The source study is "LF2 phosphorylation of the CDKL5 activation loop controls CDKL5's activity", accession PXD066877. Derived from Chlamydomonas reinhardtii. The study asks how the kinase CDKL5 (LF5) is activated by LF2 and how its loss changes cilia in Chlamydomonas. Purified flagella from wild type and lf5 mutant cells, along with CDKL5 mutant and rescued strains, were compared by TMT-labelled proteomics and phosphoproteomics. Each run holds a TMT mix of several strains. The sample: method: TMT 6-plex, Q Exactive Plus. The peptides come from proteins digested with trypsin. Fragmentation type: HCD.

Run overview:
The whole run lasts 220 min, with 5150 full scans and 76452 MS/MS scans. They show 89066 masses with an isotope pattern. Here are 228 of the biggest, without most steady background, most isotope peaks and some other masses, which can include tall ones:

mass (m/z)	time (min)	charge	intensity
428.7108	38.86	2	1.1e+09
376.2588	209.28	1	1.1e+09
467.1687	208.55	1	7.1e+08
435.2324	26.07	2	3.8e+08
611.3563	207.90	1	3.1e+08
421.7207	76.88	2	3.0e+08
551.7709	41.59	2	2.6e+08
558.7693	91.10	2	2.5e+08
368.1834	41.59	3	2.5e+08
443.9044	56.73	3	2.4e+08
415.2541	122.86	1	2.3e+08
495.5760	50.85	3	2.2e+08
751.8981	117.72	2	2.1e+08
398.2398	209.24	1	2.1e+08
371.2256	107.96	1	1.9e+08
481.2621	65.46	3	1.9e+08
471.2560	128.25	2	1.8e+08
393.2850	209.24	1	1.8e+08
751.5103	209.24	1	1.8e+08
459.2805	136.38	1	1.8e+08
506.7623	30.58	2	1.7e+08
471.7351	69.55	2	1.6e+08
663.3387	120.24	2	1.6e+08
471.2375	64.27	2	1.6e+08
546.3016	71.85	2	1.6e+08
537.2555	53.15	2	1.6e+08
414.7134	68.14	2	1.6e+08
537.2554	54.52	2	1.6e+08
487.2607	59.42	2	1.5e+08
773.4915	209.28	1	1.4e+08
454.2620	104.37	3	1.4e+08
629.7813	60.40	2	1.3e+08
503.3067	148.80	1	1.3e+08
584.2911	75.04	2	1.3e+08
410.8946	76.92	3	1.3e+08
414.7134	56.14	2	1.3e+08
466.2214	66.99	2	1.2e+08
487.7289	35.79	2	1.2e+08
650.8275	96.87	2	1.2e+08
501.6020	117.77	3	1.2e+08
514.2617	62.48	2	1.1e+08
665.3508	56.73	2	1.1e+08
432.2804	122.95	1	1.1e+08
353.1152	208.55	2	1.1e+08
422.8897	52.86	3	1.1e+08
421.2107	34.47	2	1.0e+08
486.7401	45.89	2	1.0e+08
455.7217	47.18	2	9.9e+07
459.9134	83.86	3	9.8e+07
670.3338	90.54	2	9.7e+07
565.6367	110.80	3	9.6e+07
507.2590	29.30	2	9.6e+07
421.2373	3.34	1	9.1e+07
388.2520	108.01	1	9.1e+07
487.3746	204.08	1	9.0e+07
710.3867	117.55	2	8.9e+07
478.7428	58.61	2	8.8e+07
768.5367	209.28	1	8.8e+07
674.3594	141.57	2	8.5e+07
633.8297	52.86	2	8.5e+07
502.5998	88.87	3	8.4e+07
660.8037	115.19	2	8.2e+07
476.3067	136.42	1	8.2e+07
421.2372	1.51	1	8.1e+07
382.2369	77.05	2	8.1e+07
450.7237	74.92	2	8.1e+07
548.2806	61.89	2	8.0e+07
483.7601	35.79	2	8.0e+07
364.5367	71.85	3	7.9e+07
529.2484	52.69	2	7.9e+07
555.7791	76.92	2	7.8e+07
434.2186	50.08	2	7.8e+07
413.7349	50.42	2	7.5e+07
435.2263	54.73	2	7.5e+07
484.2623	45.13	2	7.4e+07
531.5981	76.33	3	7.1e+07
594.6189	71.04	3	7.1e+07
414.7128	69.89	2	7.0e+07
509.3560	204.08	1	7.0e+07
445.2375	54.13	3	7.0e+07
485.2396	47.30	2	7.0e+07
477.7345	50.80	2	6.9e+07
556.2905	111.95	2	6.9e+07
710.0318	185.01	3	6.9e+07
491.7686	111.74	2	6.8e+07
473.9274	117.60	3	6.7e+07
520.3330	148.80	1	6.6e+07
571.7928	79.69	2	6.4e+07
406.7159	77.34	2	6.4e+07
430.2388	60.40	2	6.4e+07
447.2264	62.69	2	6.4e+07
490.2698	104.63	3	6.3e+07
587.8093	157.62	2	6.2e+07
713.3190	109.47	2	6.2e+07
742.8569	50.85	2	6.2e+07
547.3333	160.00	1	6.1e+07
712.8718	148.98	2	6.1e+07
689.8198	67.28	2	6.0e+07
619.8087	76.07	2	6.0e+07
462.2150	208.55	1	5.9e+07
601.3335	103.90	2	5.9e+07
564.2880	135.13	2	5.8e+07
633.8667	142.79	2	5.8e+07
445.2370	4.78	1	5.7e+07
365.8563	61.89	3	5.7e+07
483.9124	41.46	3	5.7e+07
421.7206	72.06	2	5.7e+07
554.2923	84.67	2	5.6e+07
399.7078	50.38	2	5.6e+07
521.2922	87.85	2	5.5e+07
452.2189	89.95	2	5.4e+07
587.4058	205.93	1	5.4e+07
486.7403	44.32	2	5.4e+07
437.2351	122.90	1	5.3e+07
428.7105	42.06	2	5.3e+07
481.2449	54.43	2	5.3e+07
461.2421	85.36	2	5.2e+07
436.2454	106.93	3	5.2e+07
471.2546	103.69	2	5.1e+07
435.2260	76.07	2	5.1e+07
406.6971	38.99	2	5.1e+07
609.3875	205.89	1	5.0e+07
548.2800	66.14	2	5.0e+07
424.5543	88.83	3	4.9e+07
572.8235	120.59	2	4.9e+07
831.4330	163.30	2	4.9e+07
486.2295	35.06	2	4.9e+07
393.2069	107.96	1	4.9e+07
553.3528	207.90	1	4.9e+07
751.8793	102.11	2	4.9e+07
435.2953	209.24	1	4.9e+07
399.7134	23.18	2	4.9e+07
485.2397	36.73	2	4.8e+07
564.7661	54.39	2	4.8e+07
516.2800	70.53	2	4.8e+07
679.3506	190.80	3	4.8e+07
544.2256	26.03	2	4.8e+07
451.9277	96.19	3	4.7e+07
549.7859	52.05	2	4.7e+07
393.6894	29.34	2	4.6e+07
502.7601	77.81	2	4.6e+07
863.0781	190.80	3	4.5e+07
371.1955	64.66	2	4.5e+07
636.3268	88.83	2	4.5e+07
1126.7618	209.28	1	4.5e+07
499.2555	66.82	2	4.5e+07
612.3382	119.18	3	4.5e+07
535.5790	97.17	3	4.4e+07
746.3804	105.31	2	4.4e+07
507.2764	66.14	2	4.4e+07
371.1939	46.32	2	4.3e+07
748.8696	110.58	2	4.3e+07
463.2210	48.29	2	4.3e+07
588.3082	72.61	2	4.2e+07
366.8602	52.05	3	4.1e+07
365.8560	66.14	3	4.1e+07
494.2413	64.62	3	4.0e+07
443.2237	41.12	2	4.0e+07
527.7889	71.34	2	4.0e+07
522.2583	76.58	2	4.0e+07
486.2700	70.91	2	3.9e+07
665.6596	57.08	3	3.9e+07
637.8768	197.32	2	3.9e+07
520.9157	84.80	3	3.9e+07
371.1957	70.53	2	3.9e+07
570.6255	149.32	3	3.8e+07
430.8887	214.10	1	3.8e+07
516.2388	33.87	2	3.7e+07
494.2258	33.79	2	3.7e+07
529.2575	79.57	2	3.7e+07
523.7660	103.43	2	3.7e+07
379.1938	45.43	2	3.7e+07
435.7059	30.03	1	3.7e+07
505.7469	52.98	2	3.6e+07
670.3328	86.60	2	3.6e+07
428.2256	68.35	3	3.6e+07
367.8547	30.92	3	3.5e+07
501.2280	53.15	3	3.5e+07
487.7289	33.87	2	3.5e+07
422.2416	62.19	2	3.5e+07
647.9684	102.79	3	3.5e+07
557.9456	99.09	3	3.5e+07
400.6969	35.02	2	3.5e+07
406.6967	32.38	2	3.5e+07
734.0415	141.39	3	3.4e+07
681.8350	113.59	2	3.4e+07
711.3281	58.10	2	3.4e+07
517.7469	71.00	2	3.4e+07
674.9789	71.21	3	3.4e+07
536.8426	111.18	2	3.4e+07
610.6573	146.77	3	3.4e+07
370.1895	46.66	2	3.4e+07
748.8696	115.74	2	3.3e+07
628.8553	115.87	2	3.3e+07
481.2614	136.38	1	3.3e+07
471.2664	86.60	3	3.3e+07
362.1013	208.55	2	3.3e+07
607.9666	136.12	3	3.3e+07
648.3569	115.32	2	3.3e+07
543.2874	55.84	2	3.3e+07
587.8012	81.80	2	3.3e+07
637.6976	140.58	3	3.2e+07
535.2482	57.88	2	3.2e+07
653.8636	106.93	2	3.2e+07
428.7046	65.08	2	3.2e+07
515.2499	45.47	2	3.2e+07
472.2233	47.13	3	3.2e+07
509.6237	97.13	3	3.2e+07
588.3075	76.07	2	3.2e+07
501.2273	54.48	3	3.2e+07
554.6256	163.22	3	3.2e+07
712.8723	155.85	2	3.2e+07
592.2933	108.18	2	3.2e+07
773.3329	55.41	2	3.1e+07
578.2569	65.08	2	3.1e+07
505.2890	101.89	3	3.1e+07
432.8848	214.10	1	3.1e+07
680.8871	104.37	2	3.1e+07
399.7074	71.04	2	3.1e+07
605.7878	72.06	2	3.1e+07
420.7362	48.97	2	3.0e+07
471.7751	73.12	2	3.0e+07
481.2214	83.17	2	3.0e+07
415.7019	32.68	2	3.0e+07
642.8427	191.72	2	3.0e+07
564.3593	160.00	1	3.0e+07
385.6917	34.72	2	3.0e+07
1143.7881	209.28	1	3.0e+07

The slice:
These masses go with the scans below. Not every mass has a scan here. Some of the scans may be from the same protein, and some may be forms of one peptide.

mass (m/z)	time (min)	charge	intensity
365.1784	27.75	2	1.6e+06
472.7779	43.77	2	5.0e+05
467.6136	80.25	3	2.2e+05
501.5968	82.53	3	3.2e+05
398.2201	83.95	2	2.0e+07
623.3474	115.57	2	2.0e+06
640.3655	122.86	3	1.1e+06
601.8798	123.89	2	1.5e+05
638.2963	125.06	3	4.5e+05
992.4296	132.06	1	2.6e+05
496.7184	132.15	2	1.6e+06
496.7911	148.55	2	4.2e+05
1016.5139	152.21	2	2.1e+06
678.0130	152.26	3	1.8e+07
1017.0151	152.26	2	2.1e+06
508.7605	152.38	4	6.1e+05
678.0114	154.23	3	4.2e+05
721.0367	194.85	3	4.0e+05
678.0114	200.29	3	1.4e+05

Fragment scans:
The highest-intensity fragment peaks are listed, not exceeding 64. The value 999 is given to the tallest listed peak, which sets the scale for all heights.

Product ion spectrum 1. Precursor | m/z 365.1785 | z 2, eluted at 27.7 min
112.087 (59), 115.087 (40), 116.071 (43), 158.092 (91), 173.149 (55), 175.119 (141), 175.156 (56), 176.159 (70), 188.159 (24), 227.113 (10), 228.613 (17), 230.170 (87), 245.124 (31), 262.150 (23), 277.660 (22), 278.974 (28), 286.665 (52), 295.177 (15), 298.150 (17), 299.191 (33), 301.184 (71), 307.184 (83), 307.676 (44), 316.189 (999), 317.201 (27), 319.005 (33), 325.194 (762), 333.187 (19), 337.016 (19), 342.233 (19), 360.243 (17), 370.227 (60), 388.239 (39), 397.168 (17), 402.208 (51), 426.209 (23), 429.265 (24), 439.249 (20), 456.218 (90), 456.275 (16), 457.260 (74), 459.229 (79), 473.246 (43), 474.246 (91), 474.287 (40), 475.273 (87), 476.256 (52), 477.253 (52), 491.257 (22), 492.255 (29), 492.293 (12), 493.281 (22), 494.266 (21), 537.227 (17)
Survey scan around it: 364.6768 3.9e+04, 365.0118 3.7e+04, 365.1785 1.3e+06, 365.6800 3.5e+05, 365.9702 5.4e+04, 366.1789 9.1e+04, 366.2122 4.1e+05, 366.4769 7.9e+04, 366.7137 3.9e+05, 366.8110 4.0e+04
Peaks accounted for: -
Assignment: unknown

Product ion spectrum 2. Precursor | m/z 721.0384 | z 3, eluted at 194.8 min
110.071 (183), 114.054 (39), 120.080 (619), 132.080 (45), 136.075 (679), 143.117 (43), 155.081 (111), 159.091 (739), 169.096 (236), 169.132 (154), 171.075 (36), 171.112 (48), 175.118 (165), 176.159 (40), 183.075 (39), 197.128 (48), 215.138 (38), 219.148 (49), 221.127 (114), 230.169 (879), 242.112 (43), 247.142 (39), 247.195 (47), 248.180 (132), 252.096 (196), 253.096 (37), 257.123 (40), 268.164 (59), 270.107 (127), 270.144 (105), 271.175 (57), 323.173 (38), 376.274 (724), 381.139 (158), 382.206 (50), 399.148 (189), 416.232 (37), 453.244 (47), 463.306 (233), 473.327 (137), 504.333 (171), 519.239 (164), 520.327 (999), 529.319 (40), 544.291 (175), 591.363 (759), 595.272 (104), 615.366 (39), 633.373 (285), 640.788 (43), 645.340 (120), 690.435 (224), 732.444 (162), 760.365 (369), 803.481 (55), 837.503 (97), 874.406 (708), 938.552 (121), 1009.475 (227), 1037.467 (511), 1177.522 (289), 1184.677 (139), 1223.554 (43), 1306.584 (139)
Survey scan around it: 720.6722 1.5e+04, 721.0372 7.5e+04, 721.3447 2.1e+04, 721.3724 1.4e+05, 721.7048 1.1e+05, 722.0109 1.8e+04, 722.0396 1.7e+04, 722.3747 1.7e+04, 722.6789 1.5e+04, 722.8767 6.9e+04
Peaks accounted for: 376.27 -> y1 | 463.31 -> y2 | 520.33 -> y3 | 591.36 -> y4 | 690.44 -> y5 | 837.50 -> y6 | 938.55 -> y7 | 416.23 -> b2 | 544.29 -> b3 | 645.34 -> b4 | 760.37 -> b5 | 874.41 -> b6 | 1037.47 -> b7 | 1223.55 -> b8 | 1306.58 -> b9-H2O | 1009.48 -> a7 | 143.12 -> int VA-CO | 171.11 -> int VA | 219.15 -> int FV-CO | 247.14 -> int FV | 120.08 -> imm F | 136.08 -> imm Y | 159.09 -> imm W | 230.17 -> whole tag
Assignment: [+229.1629]-GEQTDNYWTFVAGSK[+229.1629] (confidence 0.99)

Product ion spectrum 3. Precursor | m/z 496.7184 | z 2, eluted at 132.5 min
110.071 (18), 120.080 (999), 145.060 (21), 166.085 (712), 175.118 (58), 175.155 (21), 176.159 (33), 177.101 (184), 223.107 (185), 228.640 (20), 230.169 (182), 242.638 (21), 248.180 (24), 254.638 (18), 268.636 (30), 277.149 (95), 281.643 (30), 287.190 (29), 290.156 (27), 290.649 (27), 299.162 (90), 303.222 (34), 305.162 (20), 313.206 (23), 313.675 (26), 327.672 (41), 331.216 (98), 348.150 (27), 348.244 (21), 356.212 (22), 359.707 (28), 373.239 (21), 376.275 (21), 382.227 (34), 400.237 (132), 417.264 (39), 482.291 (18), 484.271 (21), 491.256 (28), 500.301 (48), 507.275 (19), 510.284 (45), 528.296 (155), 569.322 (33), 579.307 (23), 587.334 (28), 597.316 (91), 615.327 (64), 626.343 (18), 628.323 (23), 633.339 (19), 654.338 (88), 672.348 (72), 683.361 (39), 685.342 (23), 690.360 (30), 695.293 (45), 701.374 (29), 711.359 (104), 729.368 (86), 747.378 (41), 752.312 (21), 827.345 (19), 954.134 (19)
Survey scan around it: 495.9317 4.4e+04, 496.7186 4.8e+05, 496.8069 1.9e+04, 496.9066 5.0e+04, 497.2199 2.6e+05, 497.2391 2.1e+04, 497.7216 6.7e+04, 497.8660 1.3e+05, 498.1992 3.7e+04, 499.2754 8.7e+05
Peaks accounted for: 166.09 -> y1 | 223.11 -> y2 | 331.22 -> b1 | 827.35 -> b6 | 400.24 -> b2-H3PO4 | 528.30 -> b3-H3PO4 | 615.33 -> b4-H3PO4 | 695.29 -> b4-H2O | 672.35 -> b5-H3PO4 | 752.31 -> b5-H2O | 729.37 -> b6-H3PO4 | 303.22 -> a1 | 145.06 -> int SG | 120.08 -> imm F | 230.17 -> whole tag
Assignment: [+229.1629]-TS[+79.9663]QSGGF (confidence 0.95)

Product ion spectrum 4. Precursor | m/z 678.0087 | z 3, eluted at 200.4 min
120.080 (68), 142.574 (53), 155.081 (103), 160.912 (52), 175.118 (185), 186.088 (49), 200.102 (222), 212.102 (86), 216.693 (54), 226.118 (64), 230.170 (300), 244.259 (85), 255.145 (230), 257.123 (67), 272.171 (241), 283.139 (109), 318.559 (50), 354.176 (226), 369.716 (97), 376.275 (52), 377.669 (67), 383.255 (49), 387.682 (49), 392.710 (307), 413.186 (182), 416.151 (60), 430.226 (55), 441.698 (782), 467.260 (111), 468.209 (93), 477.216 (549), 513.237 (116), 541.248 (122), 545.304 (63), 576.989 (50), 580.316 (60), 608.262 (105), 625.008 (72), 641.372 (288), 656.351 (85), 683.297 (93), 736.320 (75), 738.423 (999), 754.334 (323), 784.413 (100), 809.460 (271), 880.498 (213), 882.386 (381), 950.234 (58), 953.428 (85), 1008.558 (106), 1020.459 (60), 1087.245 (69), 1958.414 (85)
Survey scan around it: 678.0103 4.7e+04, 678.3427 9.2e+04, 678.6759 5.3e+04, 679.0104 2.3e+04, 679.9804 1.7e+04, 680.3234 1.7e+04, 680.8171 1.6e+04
Peaks accounted for: 175.12 -> y1 | 272.17 -> y2 | 641.37 -> y7 | 738.42 -> y8 | 369.72 -> y8++ | 809.46 -> y9 | 880.50 -> y10 | 1008.56 -> y12 | 468.21 -> b2 | 683.30 -> b5 | 754.33 -> b6 | 882.39 -> b8 | 953.43 -> b9 | 255.15 -> y2-NH3 | 608.26 -> b4-H2O | 656.35 -> b6-H3PO4 | 736.32 -> b6-H2O | 784.41 -> b8-H3PO4 | 155.08 -> int PG | 186.09 -> int GGA | 200.10 -> int GAA | 212.10 -> int PGG | 226.12 -> int APG | 257.12 -> int GAAG | 283.14 -> int APGG | 354.18 -> int PGGAA | 467.26 -> int PGGAAL | 230.17 -> whole tag
Assignment: [+229.1629]-AS[+79.9663]ASGAAGAAGAAAPGGAALPR (confidence 0.95)

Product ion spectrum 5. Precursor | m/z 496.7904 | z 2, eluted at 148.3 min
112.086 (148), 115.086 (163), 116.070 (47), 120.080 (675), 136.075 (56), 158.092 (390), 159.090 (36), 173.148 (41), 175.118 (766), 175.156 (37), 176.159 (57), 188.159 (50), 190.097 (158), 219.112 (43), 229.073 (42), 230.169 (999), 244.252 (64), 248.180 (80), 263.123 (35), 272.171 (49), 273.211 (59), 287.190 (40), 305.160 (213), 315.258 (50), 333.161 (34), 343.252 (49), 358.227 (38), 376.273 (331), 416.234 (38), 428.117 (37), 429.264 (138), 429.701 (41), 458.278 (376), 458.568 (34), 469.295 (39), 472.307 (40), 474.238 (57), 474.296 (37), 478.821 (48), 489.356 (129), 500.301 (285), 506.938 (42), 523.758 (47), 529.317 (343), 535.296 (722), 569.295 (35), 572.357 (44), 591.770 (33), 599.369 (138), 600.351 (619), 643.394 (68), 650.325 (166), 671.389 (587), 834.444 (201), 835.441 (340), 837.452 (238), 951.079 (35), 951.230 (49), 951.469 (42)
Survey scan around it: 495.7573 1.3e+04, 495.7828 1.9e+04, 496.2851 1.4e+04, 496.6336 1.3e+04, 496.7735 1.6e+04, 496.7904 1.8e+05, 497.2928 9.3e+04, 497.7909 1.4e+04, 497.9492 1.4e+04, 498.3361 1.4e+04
Peaks accounted for: 175.12 -> y1 | 535.30 -> y5 | 650.33 -> y6 | 343.25 -> b1 | 458.28 -> b2 | 529.32 -> b3 | 600.35 -> b4 | 671.39 -> b5 | 158.09 -> y1-NH3 | 305.16 -> y2-NH3 | 315.26 -> a1 | 572.36 -> a4 | 643.39 -> a5 | 219.11 -> int AF | 112.09 -> imm R-NH3 | 120.08 -> imm F | 230.17 -> whole tag
Assignment: [+229.1629]-LDAAAFR (confidence 0.98)

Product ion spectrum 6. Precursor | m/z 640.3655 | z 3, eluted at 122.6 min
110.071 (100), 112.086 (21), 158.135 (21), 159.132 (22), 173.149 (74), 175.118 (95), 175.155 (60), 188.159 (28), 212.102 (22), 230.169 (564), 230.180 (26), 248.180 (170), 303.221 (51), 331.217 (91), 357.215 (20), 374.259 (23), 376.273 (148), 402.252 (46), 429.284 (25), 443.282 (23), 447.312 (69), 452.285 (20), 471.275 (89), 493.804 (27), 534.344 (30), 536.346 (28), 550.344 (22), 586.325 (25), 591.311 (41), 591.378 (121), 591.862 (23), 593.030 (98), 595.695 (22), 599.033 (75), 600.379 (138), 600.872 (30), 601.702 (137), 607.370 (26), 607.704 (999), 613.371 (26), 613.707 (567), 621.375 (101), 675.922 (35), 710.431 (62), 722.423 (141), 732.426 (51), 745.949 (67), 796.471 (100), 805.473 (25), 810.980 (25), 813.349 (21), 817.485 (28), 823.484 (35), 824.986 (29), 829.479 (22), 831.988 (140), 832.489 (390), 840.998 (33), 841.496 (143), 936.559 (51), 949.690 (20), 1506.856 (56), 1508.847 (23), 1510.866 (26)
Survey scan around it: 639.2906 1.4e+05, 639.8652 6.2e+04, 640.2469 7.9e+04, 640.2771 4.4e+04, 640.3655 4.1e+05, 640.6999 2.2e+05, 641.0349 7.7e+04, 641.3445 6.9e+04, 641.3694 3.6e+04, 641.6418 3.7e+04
Peaks accounted for: 376.27 -> y1 | 447.31 -> y2 | 534.34 -> y3 | 621.38 -> y4 | 722.42 -> y5 | 936.56 -> y7 | 675.92 -> y9++ | 331.22 -> b1 | 402.25 -> b2 | 710.43 -> y10-H3PO4++ | 745.95 -> y11-H3PO4++ | 471.28 -> b3-H3PO4 | 443.28 -> b5-H3PO4++ | 493.80 -> b6-H3PO4++ | 550.34 -> b7-H3PO4++ | 600.87 -> b8-H3PO4++ | 303.22 -> a1 | 374.26 -> a2 | 607.70 -> prec-H3PO4+++ | 230.17 -> whole tag
Assignment: [+229.1629]-TAS[+79.9663]GK[+229.1629]TLTSSAK[+229.1629] (confidence 0.99)

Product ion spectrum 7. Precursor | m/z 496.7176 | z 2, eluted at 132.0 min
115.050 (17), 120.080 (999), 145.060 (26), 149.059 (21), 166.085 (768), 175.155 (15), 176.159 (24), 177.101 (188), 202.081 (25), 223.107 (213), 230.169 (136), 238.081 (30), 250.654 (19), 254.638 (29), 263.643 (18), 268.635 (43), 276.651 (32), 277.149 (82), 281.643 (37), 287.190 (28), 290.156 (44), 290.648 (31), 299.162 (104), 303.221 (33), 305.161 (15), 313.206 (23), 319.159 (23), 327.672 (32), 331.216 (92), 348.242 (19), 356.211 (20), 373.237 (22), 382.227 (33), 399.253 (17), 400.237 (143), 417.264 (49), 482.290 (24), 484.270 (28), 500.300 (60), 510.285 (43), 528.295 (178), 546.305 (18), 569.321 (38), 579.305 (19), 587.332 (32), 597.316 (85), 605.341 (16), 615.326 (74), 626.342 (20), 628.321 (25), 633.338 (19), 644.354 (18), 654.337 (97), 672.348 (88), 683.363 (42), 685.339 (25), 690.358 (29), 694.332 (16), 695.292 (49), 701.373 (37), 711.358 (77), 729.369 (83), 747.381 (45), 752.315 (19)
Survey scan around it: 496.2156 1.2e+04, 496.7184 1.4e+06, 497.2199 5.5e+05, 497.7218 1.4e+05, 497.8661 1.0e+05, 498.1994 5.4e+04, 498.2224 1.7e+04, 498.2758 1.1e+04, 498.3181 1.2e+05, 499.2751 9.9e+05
The same precursor as scan 3. The peaks in common include scan 3's b1, y1 and y2.
Peaks accounted for: 166.09 -> y1 | 223.11 -> y2 | 331.22 -> b1 | 400.24 -> b2-H3PO4 | 528.30 -> b3-H3PO4 | 615.33 -> b4-H3PO4 | 695.29 -> b4-H2O | 672.35 -> b5-H3PO4 | 752.32 -> b5-H2O | 729.37 -> b6-H3PO4 | 303.22 -> a1 | 115.05 -> int GG | 145.06 -> int SG | 202.08 -> int SGG | 120.08 -> imm F | 230.17 -> whole tag
Assignment: [+229.1629]-TS[+79.9663]QSGGF (confidence 0.90); else [+229.1629]-TSQS[+79.9663]GGF (confidence 0.05)
Too few site-determining ions to place the modification firmly.

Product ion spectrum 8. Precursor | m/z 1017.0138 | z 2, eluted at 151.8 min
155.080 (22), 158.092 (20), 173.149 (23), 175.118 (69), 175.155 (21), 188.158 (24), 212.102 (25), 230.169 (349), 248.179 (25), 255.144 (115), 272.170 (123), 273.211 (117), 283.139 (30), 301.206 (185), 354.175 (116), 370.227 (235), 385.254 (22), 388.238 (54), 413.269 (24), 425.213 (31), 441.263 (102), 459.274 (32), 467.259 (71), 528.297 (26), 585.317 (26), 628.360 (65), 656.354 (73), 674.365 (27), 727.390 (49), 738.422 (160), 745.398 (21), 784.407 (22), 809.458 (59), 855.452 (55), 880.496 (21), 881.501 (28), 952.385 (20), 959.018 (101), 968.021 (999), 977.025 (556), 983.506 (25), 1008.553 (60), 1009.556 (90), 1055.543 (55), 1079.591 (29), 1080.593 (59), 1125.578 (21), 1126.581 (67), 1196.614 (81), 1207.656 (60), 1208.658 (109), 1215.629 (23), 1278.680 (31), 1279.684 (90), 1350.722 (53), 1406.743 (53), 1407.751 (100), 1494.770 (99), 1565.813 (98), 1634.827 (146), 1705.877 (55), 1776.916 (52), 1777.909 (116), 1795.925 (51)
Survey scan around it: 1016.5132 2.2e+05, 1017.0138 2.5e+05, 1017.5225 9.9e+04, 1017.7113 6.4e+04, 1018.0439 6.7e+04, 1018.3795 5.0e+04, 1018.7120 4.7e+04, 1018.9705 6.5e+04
Peaks accounted for: 175.12 -> y1 | 272.17 -> y2 | 385.25 -> y3 | 738.42 -> y8 | 809.46 -> y9 | 880.50 -> y10 | 1008.55 -> y12 | 1079.59 -> y13 | 1207.66 -> y15 | 1278.68 -> y16 | 1406.74 -> y18 | 301.21 -> b1 | 388.24 -> b2 | 459.27 -> b3 | 158.09 -> y1-NH3 | 255.14 -> y2-NH3 | 370.23 -> b2-H2O | 441.26 -> b3-H2O | 528.30 -> b4-H3PO4 | 585.32 -> b5-H3PO4 | 656.35 -> b6-H3PO4 | 727.39 -> b7-H3PO4 | 784.41 -> b8-H3PO4 | 855.45 -> b9-H3PO4 | 983.51 -> b11-H3PO4 | 1125.58 -> b13-H3PO4 | 1196.61 -> b14-H3PO4 | 273.21 -> a1 | 212.10 -> int PGG | 283.14 -> int APGG | 354.18 -> int PGGAA | 467.26 -> int PGGAAL | 230.17 -> whole tag | 881.50 -> y10 13C | 1009.56 -> y12 13C | 1080.59 -> y13 13C | 1126.58 -> b13-H3PO4 13C | 1208.66 -> y15 13C | 1279.68 -> y16 13C | 1407.75 -> y18 13C
Assignment: [+229.1629]-ASAS[+79.9663]GAAGAAGAAAPGGAALPR at M+1 (confidence 0.90); else [+229.1629]-AS[+79.9663]ASGAAGAAGAAAPGGAALPR at M+1 (confidence 0.05)
Too few site-determining ions to place the modification firmly.

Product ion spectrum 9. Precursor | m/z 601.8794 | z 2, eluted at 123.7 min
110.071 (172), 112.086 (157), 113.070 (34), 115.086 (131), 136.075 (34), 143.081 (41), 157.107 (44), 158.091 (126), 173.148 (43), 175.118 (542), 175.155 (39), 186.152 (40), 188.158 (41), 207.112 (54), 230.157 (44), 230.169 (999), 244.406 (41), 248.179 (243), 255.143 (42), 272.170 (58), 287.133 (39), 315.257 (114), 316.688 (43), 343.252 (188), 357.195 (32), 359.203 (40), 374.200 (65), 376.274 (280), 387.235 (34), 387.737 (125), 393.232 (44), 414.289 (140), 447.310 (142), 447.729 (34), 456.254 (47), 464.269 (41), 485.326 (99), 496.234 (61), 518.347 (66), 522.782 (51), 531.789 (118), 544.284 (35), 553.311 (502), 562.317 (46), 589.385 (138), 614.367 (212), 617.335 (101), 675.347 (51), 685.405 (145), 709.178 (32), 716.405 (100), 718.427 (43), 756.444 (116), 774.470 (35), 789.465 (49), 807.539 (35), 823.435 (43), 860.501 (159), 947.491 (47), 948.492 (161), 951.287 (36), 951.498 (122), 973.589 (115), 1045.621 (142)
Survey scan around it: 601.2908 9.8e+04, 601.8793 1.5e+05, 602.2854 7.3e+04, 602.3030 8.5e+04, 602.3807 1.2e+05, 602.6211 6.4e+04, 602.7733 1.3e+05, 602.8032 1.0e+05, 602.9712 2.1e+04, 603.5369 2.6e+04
Peaks accounted for: 376.27 -> y1 | 447.31 -> y2 | 518.35 -> y3 | 589.39 -> y4 | 718.43 -> y5 | 789.47 -> y6 | 860.50 -> y7 | 343.25 -> b1 | 414.29 -> b2 | 485.33 -> b3 | 614.37 -> b4 | 685.41 -> b5 | 756.44 -> b6 | 315.26 -> a1 | 230.17 -> whole tag
Assignment: [+229.1629]-LAAEAAAK[+229.1629] (confidence 0.99)

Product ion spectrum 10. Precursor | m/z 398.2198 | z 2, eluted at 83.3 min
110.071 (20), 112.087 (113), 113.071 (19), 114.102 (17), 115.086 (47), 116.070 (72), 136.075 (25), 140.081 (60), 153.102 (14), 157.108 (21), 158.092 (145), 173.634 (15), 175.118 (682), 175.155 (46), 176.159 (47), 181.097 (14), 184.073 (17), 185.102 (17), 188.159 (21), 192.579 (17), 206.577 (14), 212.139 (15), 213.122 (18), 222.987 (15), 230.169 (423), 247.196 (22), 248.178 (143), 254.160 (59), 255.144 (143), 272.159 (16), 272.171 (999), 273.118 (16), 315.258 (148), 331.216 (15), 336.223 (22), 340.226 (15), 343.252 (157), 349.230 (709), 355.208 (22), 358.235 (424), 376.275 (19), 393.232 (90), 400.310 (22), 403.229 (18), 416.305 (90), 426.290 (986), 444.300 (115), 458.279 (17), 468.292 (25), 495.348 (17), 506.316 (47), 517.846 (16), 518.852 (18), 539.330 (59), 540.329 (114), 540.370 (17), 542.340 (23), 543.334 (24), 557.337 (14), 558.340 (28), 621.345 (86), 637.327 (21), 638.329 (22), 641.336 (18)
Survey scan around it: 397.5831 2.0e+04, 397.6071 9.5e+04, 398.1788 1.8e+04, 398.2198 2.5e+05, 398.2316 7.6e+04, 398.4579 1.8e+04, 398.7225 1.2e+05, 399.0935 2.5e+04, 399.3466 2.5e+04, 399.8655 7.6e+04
Peaks accounted for: -
Assignment: unidentified

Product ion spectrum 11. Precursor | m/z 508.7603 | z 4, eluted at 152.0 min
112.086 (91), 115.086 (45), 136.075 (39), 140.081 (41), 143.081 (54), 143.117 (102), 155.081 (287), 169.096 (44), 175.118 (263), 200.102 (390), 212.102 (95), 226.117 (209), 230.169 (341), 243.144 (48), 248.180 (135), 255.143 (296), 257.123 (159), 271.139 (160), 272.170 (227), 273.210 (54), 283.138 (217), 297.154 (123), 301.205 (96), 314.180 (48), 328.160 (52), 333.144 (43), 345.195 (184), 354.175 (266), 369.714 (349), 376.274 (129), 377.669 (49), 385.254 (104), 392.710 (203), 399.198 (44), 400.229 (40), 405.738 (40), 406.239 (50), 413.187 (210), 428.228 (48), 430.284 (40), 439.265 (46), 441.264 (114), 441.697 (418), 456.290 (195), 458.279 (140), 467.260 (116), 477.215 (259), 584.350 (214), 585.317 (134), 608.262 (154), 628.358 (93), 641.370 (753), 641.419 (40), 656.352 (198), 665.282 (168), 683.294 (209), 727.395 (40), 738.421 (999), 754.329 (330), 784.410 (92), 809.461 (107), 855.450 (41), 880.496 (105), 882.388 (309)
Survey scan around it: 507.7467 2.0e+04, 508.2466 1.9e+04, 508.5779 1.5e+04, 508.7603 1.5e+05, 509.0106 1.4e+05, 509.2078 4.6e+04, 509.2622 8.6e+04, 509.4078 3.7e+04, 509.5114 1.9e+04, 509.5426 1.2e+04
Same neutral mass as scan 4, in a different charge state, but 48 min earlier. The peaks in common include scan 4's b8, y1, y2, y7, y8, y8++, y9 and y10.
Peaks accounted for: 175.12 -> y1 | 272.17 -> y2 | 385.25 -> y3 | 456.29 -> y4 | 584.35 -> y6 | 641.37 -> y7 | 738.42 -> y8 | 369.71 -> y8++ | 809.46 -> y9 | 880.50 -> y10 | 301.21 -> b1 | 683.29 -> b5 | 754.33 -> b6 | 882.39 -> b8 | 255.14 -> y2-NH3 | 439.27 -> y4-NH3 | 441.26 -> b3-H3PO4 | 608.26 -> b4-H2O | 585.32 -> b5-H3PO4 | 665.28 -> b5-H2O | 656.35 -> b6-H3PO4 | 727.40 -> b7-H3PO4 | 784.41 -> b8-H3PO4 | 855.45 -> b9-H3PO4 | 273.21 -> a1 | 115.09 -> int AA-CO | 143.08 -> int AA | 155.08 -> int PG | 169.10 -> int AP | 200.10 -> int GAA | 212.10 -> int PGG | 226.12 -> int APG | 257.12 -> int GAAG | 271.14 -> int AAGA | 283.14 -> int APGG | 297.15 -> int AAPG | 354.18 -> int PGGAA | 467.26 -> int PGGAAL | 112.09 -> imm R-NH3 | 230.17 -> whole tag
Assignment: [+229.1629]-AS[+79.9663]ASGAAGAAGAAAPGGAALPR (confidence 0.98)

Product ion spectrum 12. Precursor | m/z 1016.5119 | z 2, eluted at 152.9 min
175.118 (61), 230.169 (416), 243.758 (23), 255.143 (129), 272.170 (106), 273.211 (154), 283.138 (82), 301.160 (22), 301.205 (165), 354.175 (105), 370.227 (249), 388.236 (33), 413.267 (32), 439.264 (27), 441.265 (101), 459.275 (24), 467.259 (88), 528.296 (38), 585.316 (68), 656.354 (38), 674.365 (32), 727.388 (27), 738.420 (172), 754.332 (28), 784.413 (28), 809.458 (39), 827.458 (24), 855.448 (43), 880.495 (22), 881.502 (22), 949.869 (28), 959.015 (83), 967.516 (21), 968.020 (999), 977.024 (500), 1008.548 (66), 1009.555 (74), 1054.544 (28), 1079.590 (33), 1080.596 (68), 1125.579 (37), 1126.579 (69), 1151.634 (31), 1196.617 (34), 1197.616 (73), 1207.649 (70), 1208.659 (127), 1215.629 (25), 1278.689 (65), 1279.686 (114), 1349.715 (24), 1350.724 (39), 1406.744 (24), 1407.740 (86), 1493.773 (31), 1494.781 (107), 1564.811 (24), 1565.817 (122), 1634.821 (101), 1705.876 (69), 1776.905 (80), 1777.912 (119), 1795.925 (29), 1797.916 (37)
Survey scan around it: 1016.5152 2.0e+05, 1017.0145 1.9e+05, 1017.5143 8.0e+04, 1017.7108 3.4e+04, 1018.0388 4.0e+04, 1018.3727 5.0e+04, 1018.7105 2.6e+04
Same neutral mass as scan 11, at another charge. The peaks in common include scan 11's b1, b6, y1, y2, y8, y9 and y10.
Peaks accounted for: 175.12 -> y1 | 272.17 -> y2 | 738.42 -> y8 | 809.46 -> y9 | 880.50 -> y10 | 1008.55 -> y12 | 1079.59 -> y13 | 1207.65 -> y15 | 1278.69 -> y16 | 1349.72 -> y17 | 1406.74 -> y18 | 1493.77 -> y19 | 1564.81 -> y20 | 301.21 -> b1 | 754.33 -> b6 | 255.14 -> y2-NH3 | 439.26 -> y4-NH3 | 370.23 -> b2-H3PO4 | 441.27 -> b3-H3PO4 | 528.30 -> b4-H3PO4 | 585.32 -> b5-H3PO4 | 656.35 -> b6-H3PO4 | 727.39 -> b7-H3PO4 | 784.41 -> b8-H3PO4 | 855.45 -> b9-H3PO4 | 1054.54 -> b12-H3PO4 | 1125.58 -> b13-H3PO4 | 1196.62 -> b14-H3PO4 | 273.21 -> a1 | 967.52 -> prec-H3PO4++ | 283.14 -> int APGG | 354.18 -> int PGGAA | 467.26 -> int PGGAAL | 230.17 -> whole tag | 881.50 -> y10 13C | 1009.56 -> y12 13C
Assignment: [+229.1629]-AS[+79.9663]ASGAAGAAGAAAPGGAALPR (confidence 0.85); else [+229.1629]-ASAS[+79.9663]GAAGAAGAAAPGGAALPR (confidence 0.15)
Too few site-determining ions to place the modification firmly.

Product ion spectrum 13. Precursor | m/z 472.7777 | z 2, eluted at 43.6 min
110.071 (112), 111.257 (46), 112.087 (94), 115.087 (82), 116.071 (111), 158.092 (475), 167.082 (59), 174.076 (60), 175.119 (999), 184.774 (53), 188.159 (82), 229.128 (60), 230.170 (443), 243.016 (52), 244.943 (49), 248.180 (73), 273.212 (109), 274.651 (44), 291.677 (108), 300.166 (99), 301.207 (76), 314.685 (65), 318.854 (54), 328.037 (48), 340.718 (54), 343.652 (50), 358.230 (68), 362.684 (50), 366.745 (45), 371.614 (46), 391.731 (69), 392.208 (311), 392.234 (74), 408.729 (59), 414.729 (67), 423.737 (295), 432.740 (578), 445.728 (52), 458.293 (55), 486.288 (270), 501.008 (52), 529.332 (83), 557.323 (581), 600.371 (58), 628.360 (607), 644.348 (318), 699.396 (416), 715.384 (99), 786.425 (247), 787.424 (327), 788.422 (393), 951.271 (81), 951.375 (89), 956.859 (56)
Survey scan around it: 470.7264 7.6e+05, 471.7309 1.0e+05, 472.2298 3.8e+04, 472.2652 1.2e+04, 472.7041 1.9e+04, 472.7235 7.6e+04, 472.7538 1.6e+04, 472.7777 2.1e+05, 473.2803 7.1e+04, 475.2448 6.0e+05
Peaks accounted for: 175.12 -> y1 | 644.35 -> y7 | 301.21 -> b1 | 358.23 -> b2 | 486.29 -> b3 | 557.32 -> b4 | 628.36 -> b5 | 699.40 -> b6 | 158.09 -> y1-NH3 | 229.13 -> y2-NH3 | 300.17 -> y3-NH3 | 273.21 -> a1 | 458.29 -> a3 | 529.33 -> a4 | 112.09 -> imm R-NH3 | 230.17 -> whole tag
Assignment: [+229.1629]-AGQAAAAR (confidence 0.85)

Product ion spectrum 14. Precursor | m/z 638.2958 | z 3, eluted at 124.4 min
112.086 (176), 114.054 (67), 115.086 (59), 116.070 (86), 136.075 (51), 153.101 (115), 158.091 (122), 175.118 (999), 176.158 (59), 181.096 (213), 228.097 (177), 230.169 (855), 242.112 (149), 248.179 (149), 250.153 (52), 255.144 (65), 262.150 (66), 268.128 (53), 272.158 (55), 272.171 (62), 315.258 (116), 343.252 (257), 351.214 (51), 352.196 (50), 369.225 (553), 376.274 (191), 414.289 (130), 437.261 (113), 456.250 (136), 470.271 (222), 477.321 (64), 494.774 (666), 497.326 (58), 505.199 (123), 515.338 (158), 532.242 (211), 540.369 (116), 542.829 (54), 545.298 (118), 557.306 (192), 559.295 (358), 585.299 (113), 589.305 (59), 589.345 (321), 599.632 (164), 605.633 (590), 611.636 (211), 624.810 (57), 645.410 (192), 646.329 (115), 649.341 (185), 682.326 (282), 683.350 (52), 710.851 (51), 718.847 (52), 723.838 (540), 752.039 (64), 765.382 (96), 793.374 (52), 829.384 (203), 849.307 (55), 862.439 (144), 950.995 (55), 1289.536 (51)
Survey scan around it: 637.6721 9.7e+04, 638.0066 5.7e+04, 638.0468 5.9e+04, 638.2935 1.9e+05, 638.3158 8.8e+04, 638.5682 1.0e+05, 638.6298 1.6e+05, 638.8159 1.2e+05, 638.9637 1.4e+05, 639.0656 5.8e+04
Peaks accounted for: 175.12 -> y1 | 262.15 -> y2 | 589.31 -> y7 | 646.33 -> y8 | 343.25 -> b1 | 414.29 -> b2 | 158.09 -> y1-NH3 | 315.26 -> a1 | 112.09 -> imm R-NH3 | 230.17 -> whole tag
Assignment: [+229.1629]-LAAGAGGT[+79.9663]EDGGGGGGGVSR at M+1 (confidence 0.45)

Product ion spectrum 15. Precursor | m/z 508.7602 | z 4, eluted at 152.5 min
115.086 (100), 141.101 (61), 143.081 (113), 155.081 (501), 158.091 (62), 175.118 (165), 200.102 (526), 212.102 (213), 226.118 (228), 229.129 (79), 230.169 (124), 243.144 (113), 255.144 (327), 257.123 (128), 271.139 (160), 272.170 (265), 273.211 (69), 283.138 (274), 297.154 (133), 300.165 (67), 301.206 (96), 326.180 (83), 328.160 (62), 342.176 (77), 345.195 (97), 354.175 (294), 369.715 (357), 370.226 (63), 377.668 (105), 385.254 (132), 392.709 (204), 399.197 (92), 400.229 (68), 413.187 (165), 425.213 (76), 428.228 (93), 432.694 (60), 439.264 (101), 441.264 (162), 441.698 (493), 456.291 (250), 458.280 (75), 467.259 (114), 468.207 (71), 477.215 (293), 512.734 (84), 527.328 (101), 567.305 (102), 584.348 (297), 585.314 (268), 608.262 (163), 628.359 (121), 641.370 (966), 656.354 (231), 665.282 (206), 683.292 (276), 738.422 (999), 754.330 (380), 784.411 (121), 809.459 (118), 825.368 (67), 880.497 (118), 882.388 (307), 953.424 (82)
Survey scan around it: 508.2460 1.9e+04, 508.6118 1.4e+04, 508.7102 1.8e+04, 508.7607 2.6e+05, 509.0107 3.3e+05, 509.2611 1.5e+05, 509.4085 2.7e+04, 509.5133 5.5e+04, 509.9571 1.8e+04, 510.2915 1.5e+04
The same precursor as scan 11. Recurring here: scan 11's y3, y4, y6, y7, y8, y8++, y9 and y10.
Peaks accounted for: 175.12 -> y1 | 272.17 -> y2 | 385.25 -> y3 | 456.29 -> y4 | 527.33 -> y5 | 584.35 -> y6 | 641.37 -> y7 | 738.42 -> y8 | 369.72 -> y8++ | 809.46 -> y9 | 880.50 -> y10 | 301.21 -> b1 | 468.21 -> b2 | 683.29 -> b5 | 754.33 -> b6 | 825.37 -> b7 | 882.39 -> b8 | 953.42 -> b9 | 158.09 -> y1-NH3 | 255.14 -> y2-NH3 | 439.26 -> y4-NH3 | 567.31 -> y14-NH3++ | 370.23 -> b2-H3PO4 | 441.26 -> b3-H3PO4 | 608.26 -> b4-H2O | 585.31 -> b5-H3PO4 | 665.28 -> b5-H2O | 656.35 -> b6-H3PO4 | 784.41 -> b8-H3PO4 | 273.21 -> a1 | 115.09 -> int AA-CO | 143.08 -> int AA | 155.08 -> int PG | 200.10 -> int GAA | 212.10 -> int PGG | 226.12 -> int APG | 257.12 -> int GAAG | 271.14 -> int AAGA | 283.14 -> int APGG | 297.15 -> int AAPG | 354.18 -> int PGGAA | 467.26 -> int PGGAAL | 230.17 -> whole tag
Assignment: [+229.1629]-AS[+79.9663]ASGAAGAAGAAAPGGAALPR (confidence 0.99)

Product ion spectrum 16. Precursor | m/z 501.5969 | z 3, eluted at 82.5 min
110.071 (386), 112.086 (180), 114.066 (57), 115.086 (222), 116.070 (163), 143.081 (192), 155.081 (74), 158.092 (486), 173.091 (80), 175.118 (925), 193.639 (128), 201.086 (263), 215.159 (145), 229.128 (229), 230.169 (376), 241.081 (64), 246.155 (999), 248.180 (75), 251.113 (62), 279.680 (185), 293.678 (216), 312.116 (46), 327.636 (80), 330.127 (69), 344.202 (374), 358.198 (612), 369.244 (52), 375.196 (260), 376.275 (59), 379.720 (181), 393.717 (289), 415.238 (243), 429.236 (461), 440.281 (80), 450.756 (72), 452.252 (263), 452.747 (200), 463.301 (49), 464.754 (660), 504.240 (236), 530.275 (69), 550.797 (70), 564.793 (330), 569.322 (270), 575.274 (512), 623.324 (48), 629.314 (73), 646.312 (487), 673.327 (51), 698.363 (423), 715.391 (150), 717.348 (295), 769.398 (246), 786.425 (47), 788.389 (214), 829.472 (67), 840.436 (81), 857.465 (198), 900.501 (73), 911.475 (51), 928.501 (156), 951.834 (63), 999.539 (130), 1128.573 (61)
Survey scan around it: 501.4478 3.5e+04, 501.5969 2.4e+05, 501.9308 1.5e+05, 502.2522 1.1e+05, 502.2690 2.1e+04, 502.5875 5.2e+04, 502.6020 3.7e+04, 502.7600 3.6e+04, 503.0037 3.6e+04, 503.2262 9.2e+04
Peaks accounted for: 175.12 -> y1 | 246.16 -> y2 | 375.20 -> y3 | 504.24 -> y4 | 575.27 -> y5 | 646.31 -> y6 | 717.35 -> y7 | 788.39 -> y8 | 193.64 -> b1++ | 293.68 -> b3++ | 715.39 -> b4 | 358.20 -> b4++ | 786.43 -> b5 | 393.72 -> b5++ | 857.47 -> b6 | 429.24 -> b6++ | 928.50 -> b7 | 464.75 -> b7++ | 999.54 -> b8 | 1128.57 -> b9 | 564.79 -> b9++ | 629.31 -> b10++ | 158.09 -> y1-NH3 | 229.13 -> y2-NH3 | 440.28 -> b2-NH3 | 569.32 -> b3-NH3 | 698.36 -> b4-NH3 | 769.40 -> b5-NH3 | 840.44 -> b6-NH3 | 911.48 -> b7-NH3 | 829.47 -> a6 | 900.50 -> a7 | 115.09 -> int AA-CO | 143.08 -> int AA | 173.09 -> int AE-CO | 201.09 -> int AE | 312.12 -> int AEE-H2O | 330.13 -> int AEE | 112.09 -> imm R-NH3 | 230.17 -> whole tag
Assignment: [+229.1629]-RAEEAAAAEEAR (confidence 0.99)

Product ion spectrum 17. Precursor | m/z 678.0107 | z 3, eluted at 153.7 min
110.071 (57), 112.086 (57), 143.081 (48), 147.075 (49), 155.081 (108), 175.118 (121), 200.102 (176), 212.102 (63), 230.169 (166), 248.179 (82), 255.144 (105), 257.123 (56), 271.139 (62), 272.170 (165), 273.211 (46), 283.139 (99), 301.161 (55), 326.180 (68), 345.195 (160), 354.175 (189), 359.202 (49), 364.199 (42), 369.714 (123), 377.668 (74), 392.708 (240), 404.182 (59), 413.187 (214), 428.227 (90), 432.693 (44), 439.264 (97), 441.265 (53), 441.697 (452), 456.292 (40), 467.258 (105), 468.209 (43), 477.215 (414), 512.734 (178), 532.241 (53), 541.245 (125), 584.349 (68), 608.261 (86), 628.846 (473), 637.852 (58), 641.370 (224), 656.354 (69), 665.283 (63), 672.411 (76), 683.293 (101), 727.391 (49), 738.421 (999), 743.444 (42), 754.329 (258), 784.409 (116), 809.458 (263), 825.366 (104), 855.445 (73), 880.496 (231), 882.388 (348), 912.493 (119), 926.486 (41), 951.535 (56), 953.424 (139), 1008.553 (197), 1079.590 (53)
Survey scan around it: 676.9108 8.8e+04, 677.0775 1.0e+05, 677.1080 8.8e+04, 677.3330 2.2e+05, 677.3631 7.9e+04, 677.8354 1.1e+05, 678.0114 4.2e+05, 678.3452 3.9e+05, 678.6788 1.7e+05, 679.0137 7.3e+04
The same neutral mass as scan 12, in a different charge state. Shared peaks include scan 12's b6, y1, y2, y8, y9, y10, y12 and y13.
Peaks accounted for: 175.12 -> y1 | 272.17 -> y2 | 456.29 -> y4 | 584.35 -> y6 | 641.37 -> y7 | 738.42 -> y8 | 369.71 -> y8++ | 809.46 -> y9 | 880.50 -> y10 | 951.54 -> y11 | 1008.55 -> y12 | 1079.59 -> y13 | 683.29 -> b5 | 754.33 -> b6 | 825.37 -> b7 | 882.39 -> b8 | 953.42 -> b9 | 255.14 -> y2-NH3 | 439.26 -> y4-NH3 | 441.27 -> b3-H3PO4 | 608.26 -> b4-H2O | 665.28 -> b5-H2O | 656.35 -> b6-H3PO4 | 727.39 -> b7-H3PO4 | 784.41 -> b8-H3PO4 | 855.45 -> b9-H3PO4 | 926.49 -> b10-H3PO4 | 273.21 -> a1 | 143.08 -> int AA | 155.08 -> int PG | 200.10 -> int GAA | 212.10 -> int PGG | 257.12 -> int GAAG | 271.14 -> int AAGA | 283.14 -> int APGG | 354.18 -> int PGGAA | 467.26 -> int PGGAAL | 112.09 -> imm R-NH3 | 230.17 -> whole tag
Assignment: [+229.1629]-AS[+79.9663]ASGAAGAAGAAAPGGAALPR (confidence 0.98)

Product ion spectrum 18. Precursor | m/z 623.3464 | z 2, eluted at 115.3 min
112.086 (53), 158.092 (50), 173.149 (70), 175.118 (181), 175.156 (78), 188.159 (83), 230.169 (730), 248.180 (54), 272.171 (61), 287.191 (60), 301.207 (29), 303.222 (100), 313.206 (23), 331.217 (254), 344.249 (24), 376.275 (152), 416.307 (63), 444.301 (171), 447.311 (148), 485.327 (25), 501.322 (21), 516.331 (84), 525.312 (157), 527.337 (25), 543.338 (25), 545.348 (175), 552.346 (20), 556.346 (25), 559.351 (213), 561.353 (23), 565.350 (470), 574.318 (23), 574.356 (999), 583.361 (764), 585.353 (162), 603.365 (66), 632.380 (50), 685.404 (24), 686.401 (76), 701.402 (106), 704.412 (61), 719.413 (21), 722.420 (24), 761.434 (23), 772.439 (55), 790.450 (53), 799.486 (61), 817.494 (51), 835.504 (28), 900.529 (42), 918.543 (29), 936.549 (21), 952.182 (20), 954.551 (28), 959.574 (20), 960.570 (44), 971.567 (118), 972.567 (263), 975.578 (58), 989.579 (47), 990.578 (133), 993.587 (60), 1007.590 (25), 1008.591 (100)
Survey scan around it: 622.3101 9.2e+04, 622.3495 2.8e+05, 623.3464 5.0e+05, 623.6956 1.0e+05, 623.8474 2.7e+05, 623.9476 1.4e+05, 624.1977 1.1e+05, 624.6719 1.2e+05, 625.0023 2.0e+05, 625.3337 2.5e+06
Compared with scan 6, this peptide measures about 673.40 Da lighter. Shared peaks include that scan's b1, y1 and y2.
Peaks accounted for: 376.28 -> y1 | 447.31 -> y2 | 331.22 -> b1 | 444.30 -> b2 | 545.35 -> b3 | 632.38 -> b4 | 516.33 -> y3-H3PO4 | 603.37 -> y4-H3PO4 | 704.41 -> y5-H3PO4 | 817.49 -> y6-H3PO4 | 527.34 -> b3-H2O | 701.40 -> b5-H3PO4 | 772.44 -> b6-H3PO4 | 303.22 -> a1 | 416.31 -> a2 | 574.36 -> prec-H3PO4++ | 230.17 -> whole tag
Assignment: [+229.1629]-TLTSS[+79.9663]AK[+229.1629] (confidence 0.98)

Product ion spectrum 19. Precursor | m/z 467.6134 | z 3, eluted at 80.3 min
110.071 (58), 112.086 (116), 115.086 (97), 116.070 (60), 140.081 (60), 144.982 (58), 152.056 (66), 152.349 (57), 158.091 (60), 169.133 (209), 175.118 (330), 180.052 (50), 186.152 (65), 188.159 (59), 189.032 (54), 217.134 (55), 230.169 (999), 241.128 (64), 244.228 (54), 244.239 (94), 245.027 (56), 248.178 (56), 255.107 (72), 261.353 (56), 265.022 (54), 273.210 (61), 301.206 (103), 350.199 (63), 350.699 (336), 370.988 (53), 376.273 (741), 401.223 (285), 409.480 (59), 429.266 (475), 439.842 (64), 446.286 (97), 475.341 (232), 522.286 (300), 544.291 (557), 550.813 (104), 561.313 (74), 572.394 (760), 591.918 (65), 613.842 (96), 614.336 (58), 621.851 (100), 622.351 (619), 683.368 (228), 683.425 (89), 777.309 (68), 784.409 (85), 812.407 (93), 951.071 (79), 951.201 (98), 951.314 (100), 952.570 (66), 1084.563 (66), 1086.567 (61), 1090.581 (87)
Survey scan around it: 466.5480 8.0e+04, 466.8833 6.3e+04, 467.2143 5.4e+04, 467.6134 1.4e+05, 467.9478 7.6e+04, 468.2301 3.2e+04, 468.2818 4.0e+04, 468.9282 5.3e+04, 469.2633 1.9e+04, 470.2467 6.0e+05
Peaks accounted for: 376.27 -> y1 | 475.34 -> y2 | 572.39 -> y3 | 550.81 -> y8++ | 301.21 -> b1 | 429.27 -> b3 | 544.29 -> b4 | 350.70 -> b5++ | 683.43 -> y4-H2O | 683.37 -> b5-NH3 | 812.41 -> b6-NH3 | 273.21 -> a1 | 112.09 -> imm R-NH3 | 230.17 -> whole tag
Assignment: [+229.1629]-AGADREPVK[+229.1629] (confidence 0.99)

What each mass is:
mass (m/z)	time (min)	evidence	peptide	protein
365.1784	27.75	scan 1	unlabelled	-
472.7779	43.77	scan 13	[+229.1629]-AGQAAAAR	Uncharacterized protein (A0A2K3D8S7)
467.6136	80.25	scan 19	[+229.1629]-AGADREPVK[+229.1629]	Uncharacterized protein (A0A2K3D8S7)
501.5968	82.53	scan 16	[+229.1629]-RAEEAAAAEEAR	Uncharacterized protein (A0A2K3D8S7)
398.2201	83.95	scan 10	unlabelled	-
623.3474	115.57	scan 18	[+229.1629]-TLTSS[+79.9663]AK[+229.1629]	UspA domain-containing protein (A0A2K3DCA8)
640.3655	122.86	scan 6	[+229.1629]-TAS[+79.9663]GK[+229.1629]TLTSSAK[+229.1629]	UspA domain-containing protein (A0A2K3DCA8)
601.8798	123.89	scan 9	[+229.1629]-LAAEAAAK[+229.1629]	Uncharacterized protein (A0A2K3D8S7)
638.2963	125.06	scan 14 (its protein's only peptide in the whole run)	[+229.1629]-LAAGAGGT[+79.9663]EDGGGGGGGVSR at M+1 (only a guess)	UDENN domain-containing protein (A0A2K3CYX7), if the peptide is right (rests on one peptide)
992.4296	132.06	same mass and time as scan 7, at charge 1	[+229.1629]-TS[+79.9663]QSGGF (site uncertain)	UspA domain-containing protein (A0A2K3DCA8)
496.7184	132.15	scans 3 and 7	[+229.1629]-TS[+79.9663]QSGGF	UspA domain-containing protein (A0A2K3DCA8)
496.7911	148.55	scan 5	[+229.1629]-LDAAAFR	Uncharacterized protein (A8HRH3)
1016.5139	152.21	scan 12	[+229.1629]-AS[+79.9663]ASGAAGAAGAAAPGGAALPR (site uncertain)	Uncharacterized protein (A0A2K3D8S7)
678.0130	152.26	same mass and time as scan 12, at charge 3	[+229.1629]-AS[+79.9663]ASGAAGAAGAAAPGGAALPR (site uncertain)	Uncharacterized protein (A0A2K3D8S7)
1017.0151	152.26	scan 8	[+229.1629]-ASAS[+79.9663]GAAGAAGAAAPGGAALPR at M+1 (site uncertain)	Uncharacterized protein (A0A2K3D8S7)
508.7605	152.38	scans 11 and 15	[+229.1629]-AS[+79.9663]ASGAAGAAGAAAPGGAALPR	Uncharacterized protein (A0A2K3D8S7)
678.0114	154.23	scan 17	[+229.1629]-AS[+79.9663]ASGAAGAAGAAAPGGAALPR	Uncharacterized protein (A0A2K3D8S7)
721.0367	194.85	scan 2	[+229.1629]-GEQTDNYWTFVAGSK[+229.1629]	Uncharacterized protein (A8HRH3)
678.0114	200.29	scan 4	[+229.1629]-AS[+79.9663]ASGAAGAAGAAAPGGAALPR	Uncharacterized protein (A0A2K3D8S7)

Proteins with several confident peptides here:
- Scans 2 and 5: 2 peptides of Uncharacterized protein (CHLRE_13g564400v5, A8HRH3). These scans cover residues 282-296 and 384-390 of its 403 residues.
- Scans 3, 6, 7 and 18: 3 peptides of UspA domain-containing protein (CHLRE_10g466800v5, A0A2K3DCA8). These scans cover residues 234-245 and 387-393 of its 393 residues.
- Scans 4, 8, 9, 11, 12, 13, 15, 16, 17 and 19: 5 peptides of Uncharacterized protein (CHLRE_11g482001v5, A0A2K3D8S7). These scans cover residues 180-191, 255-262, 452-473, 801-809 and 929-936 of its 1101 residues.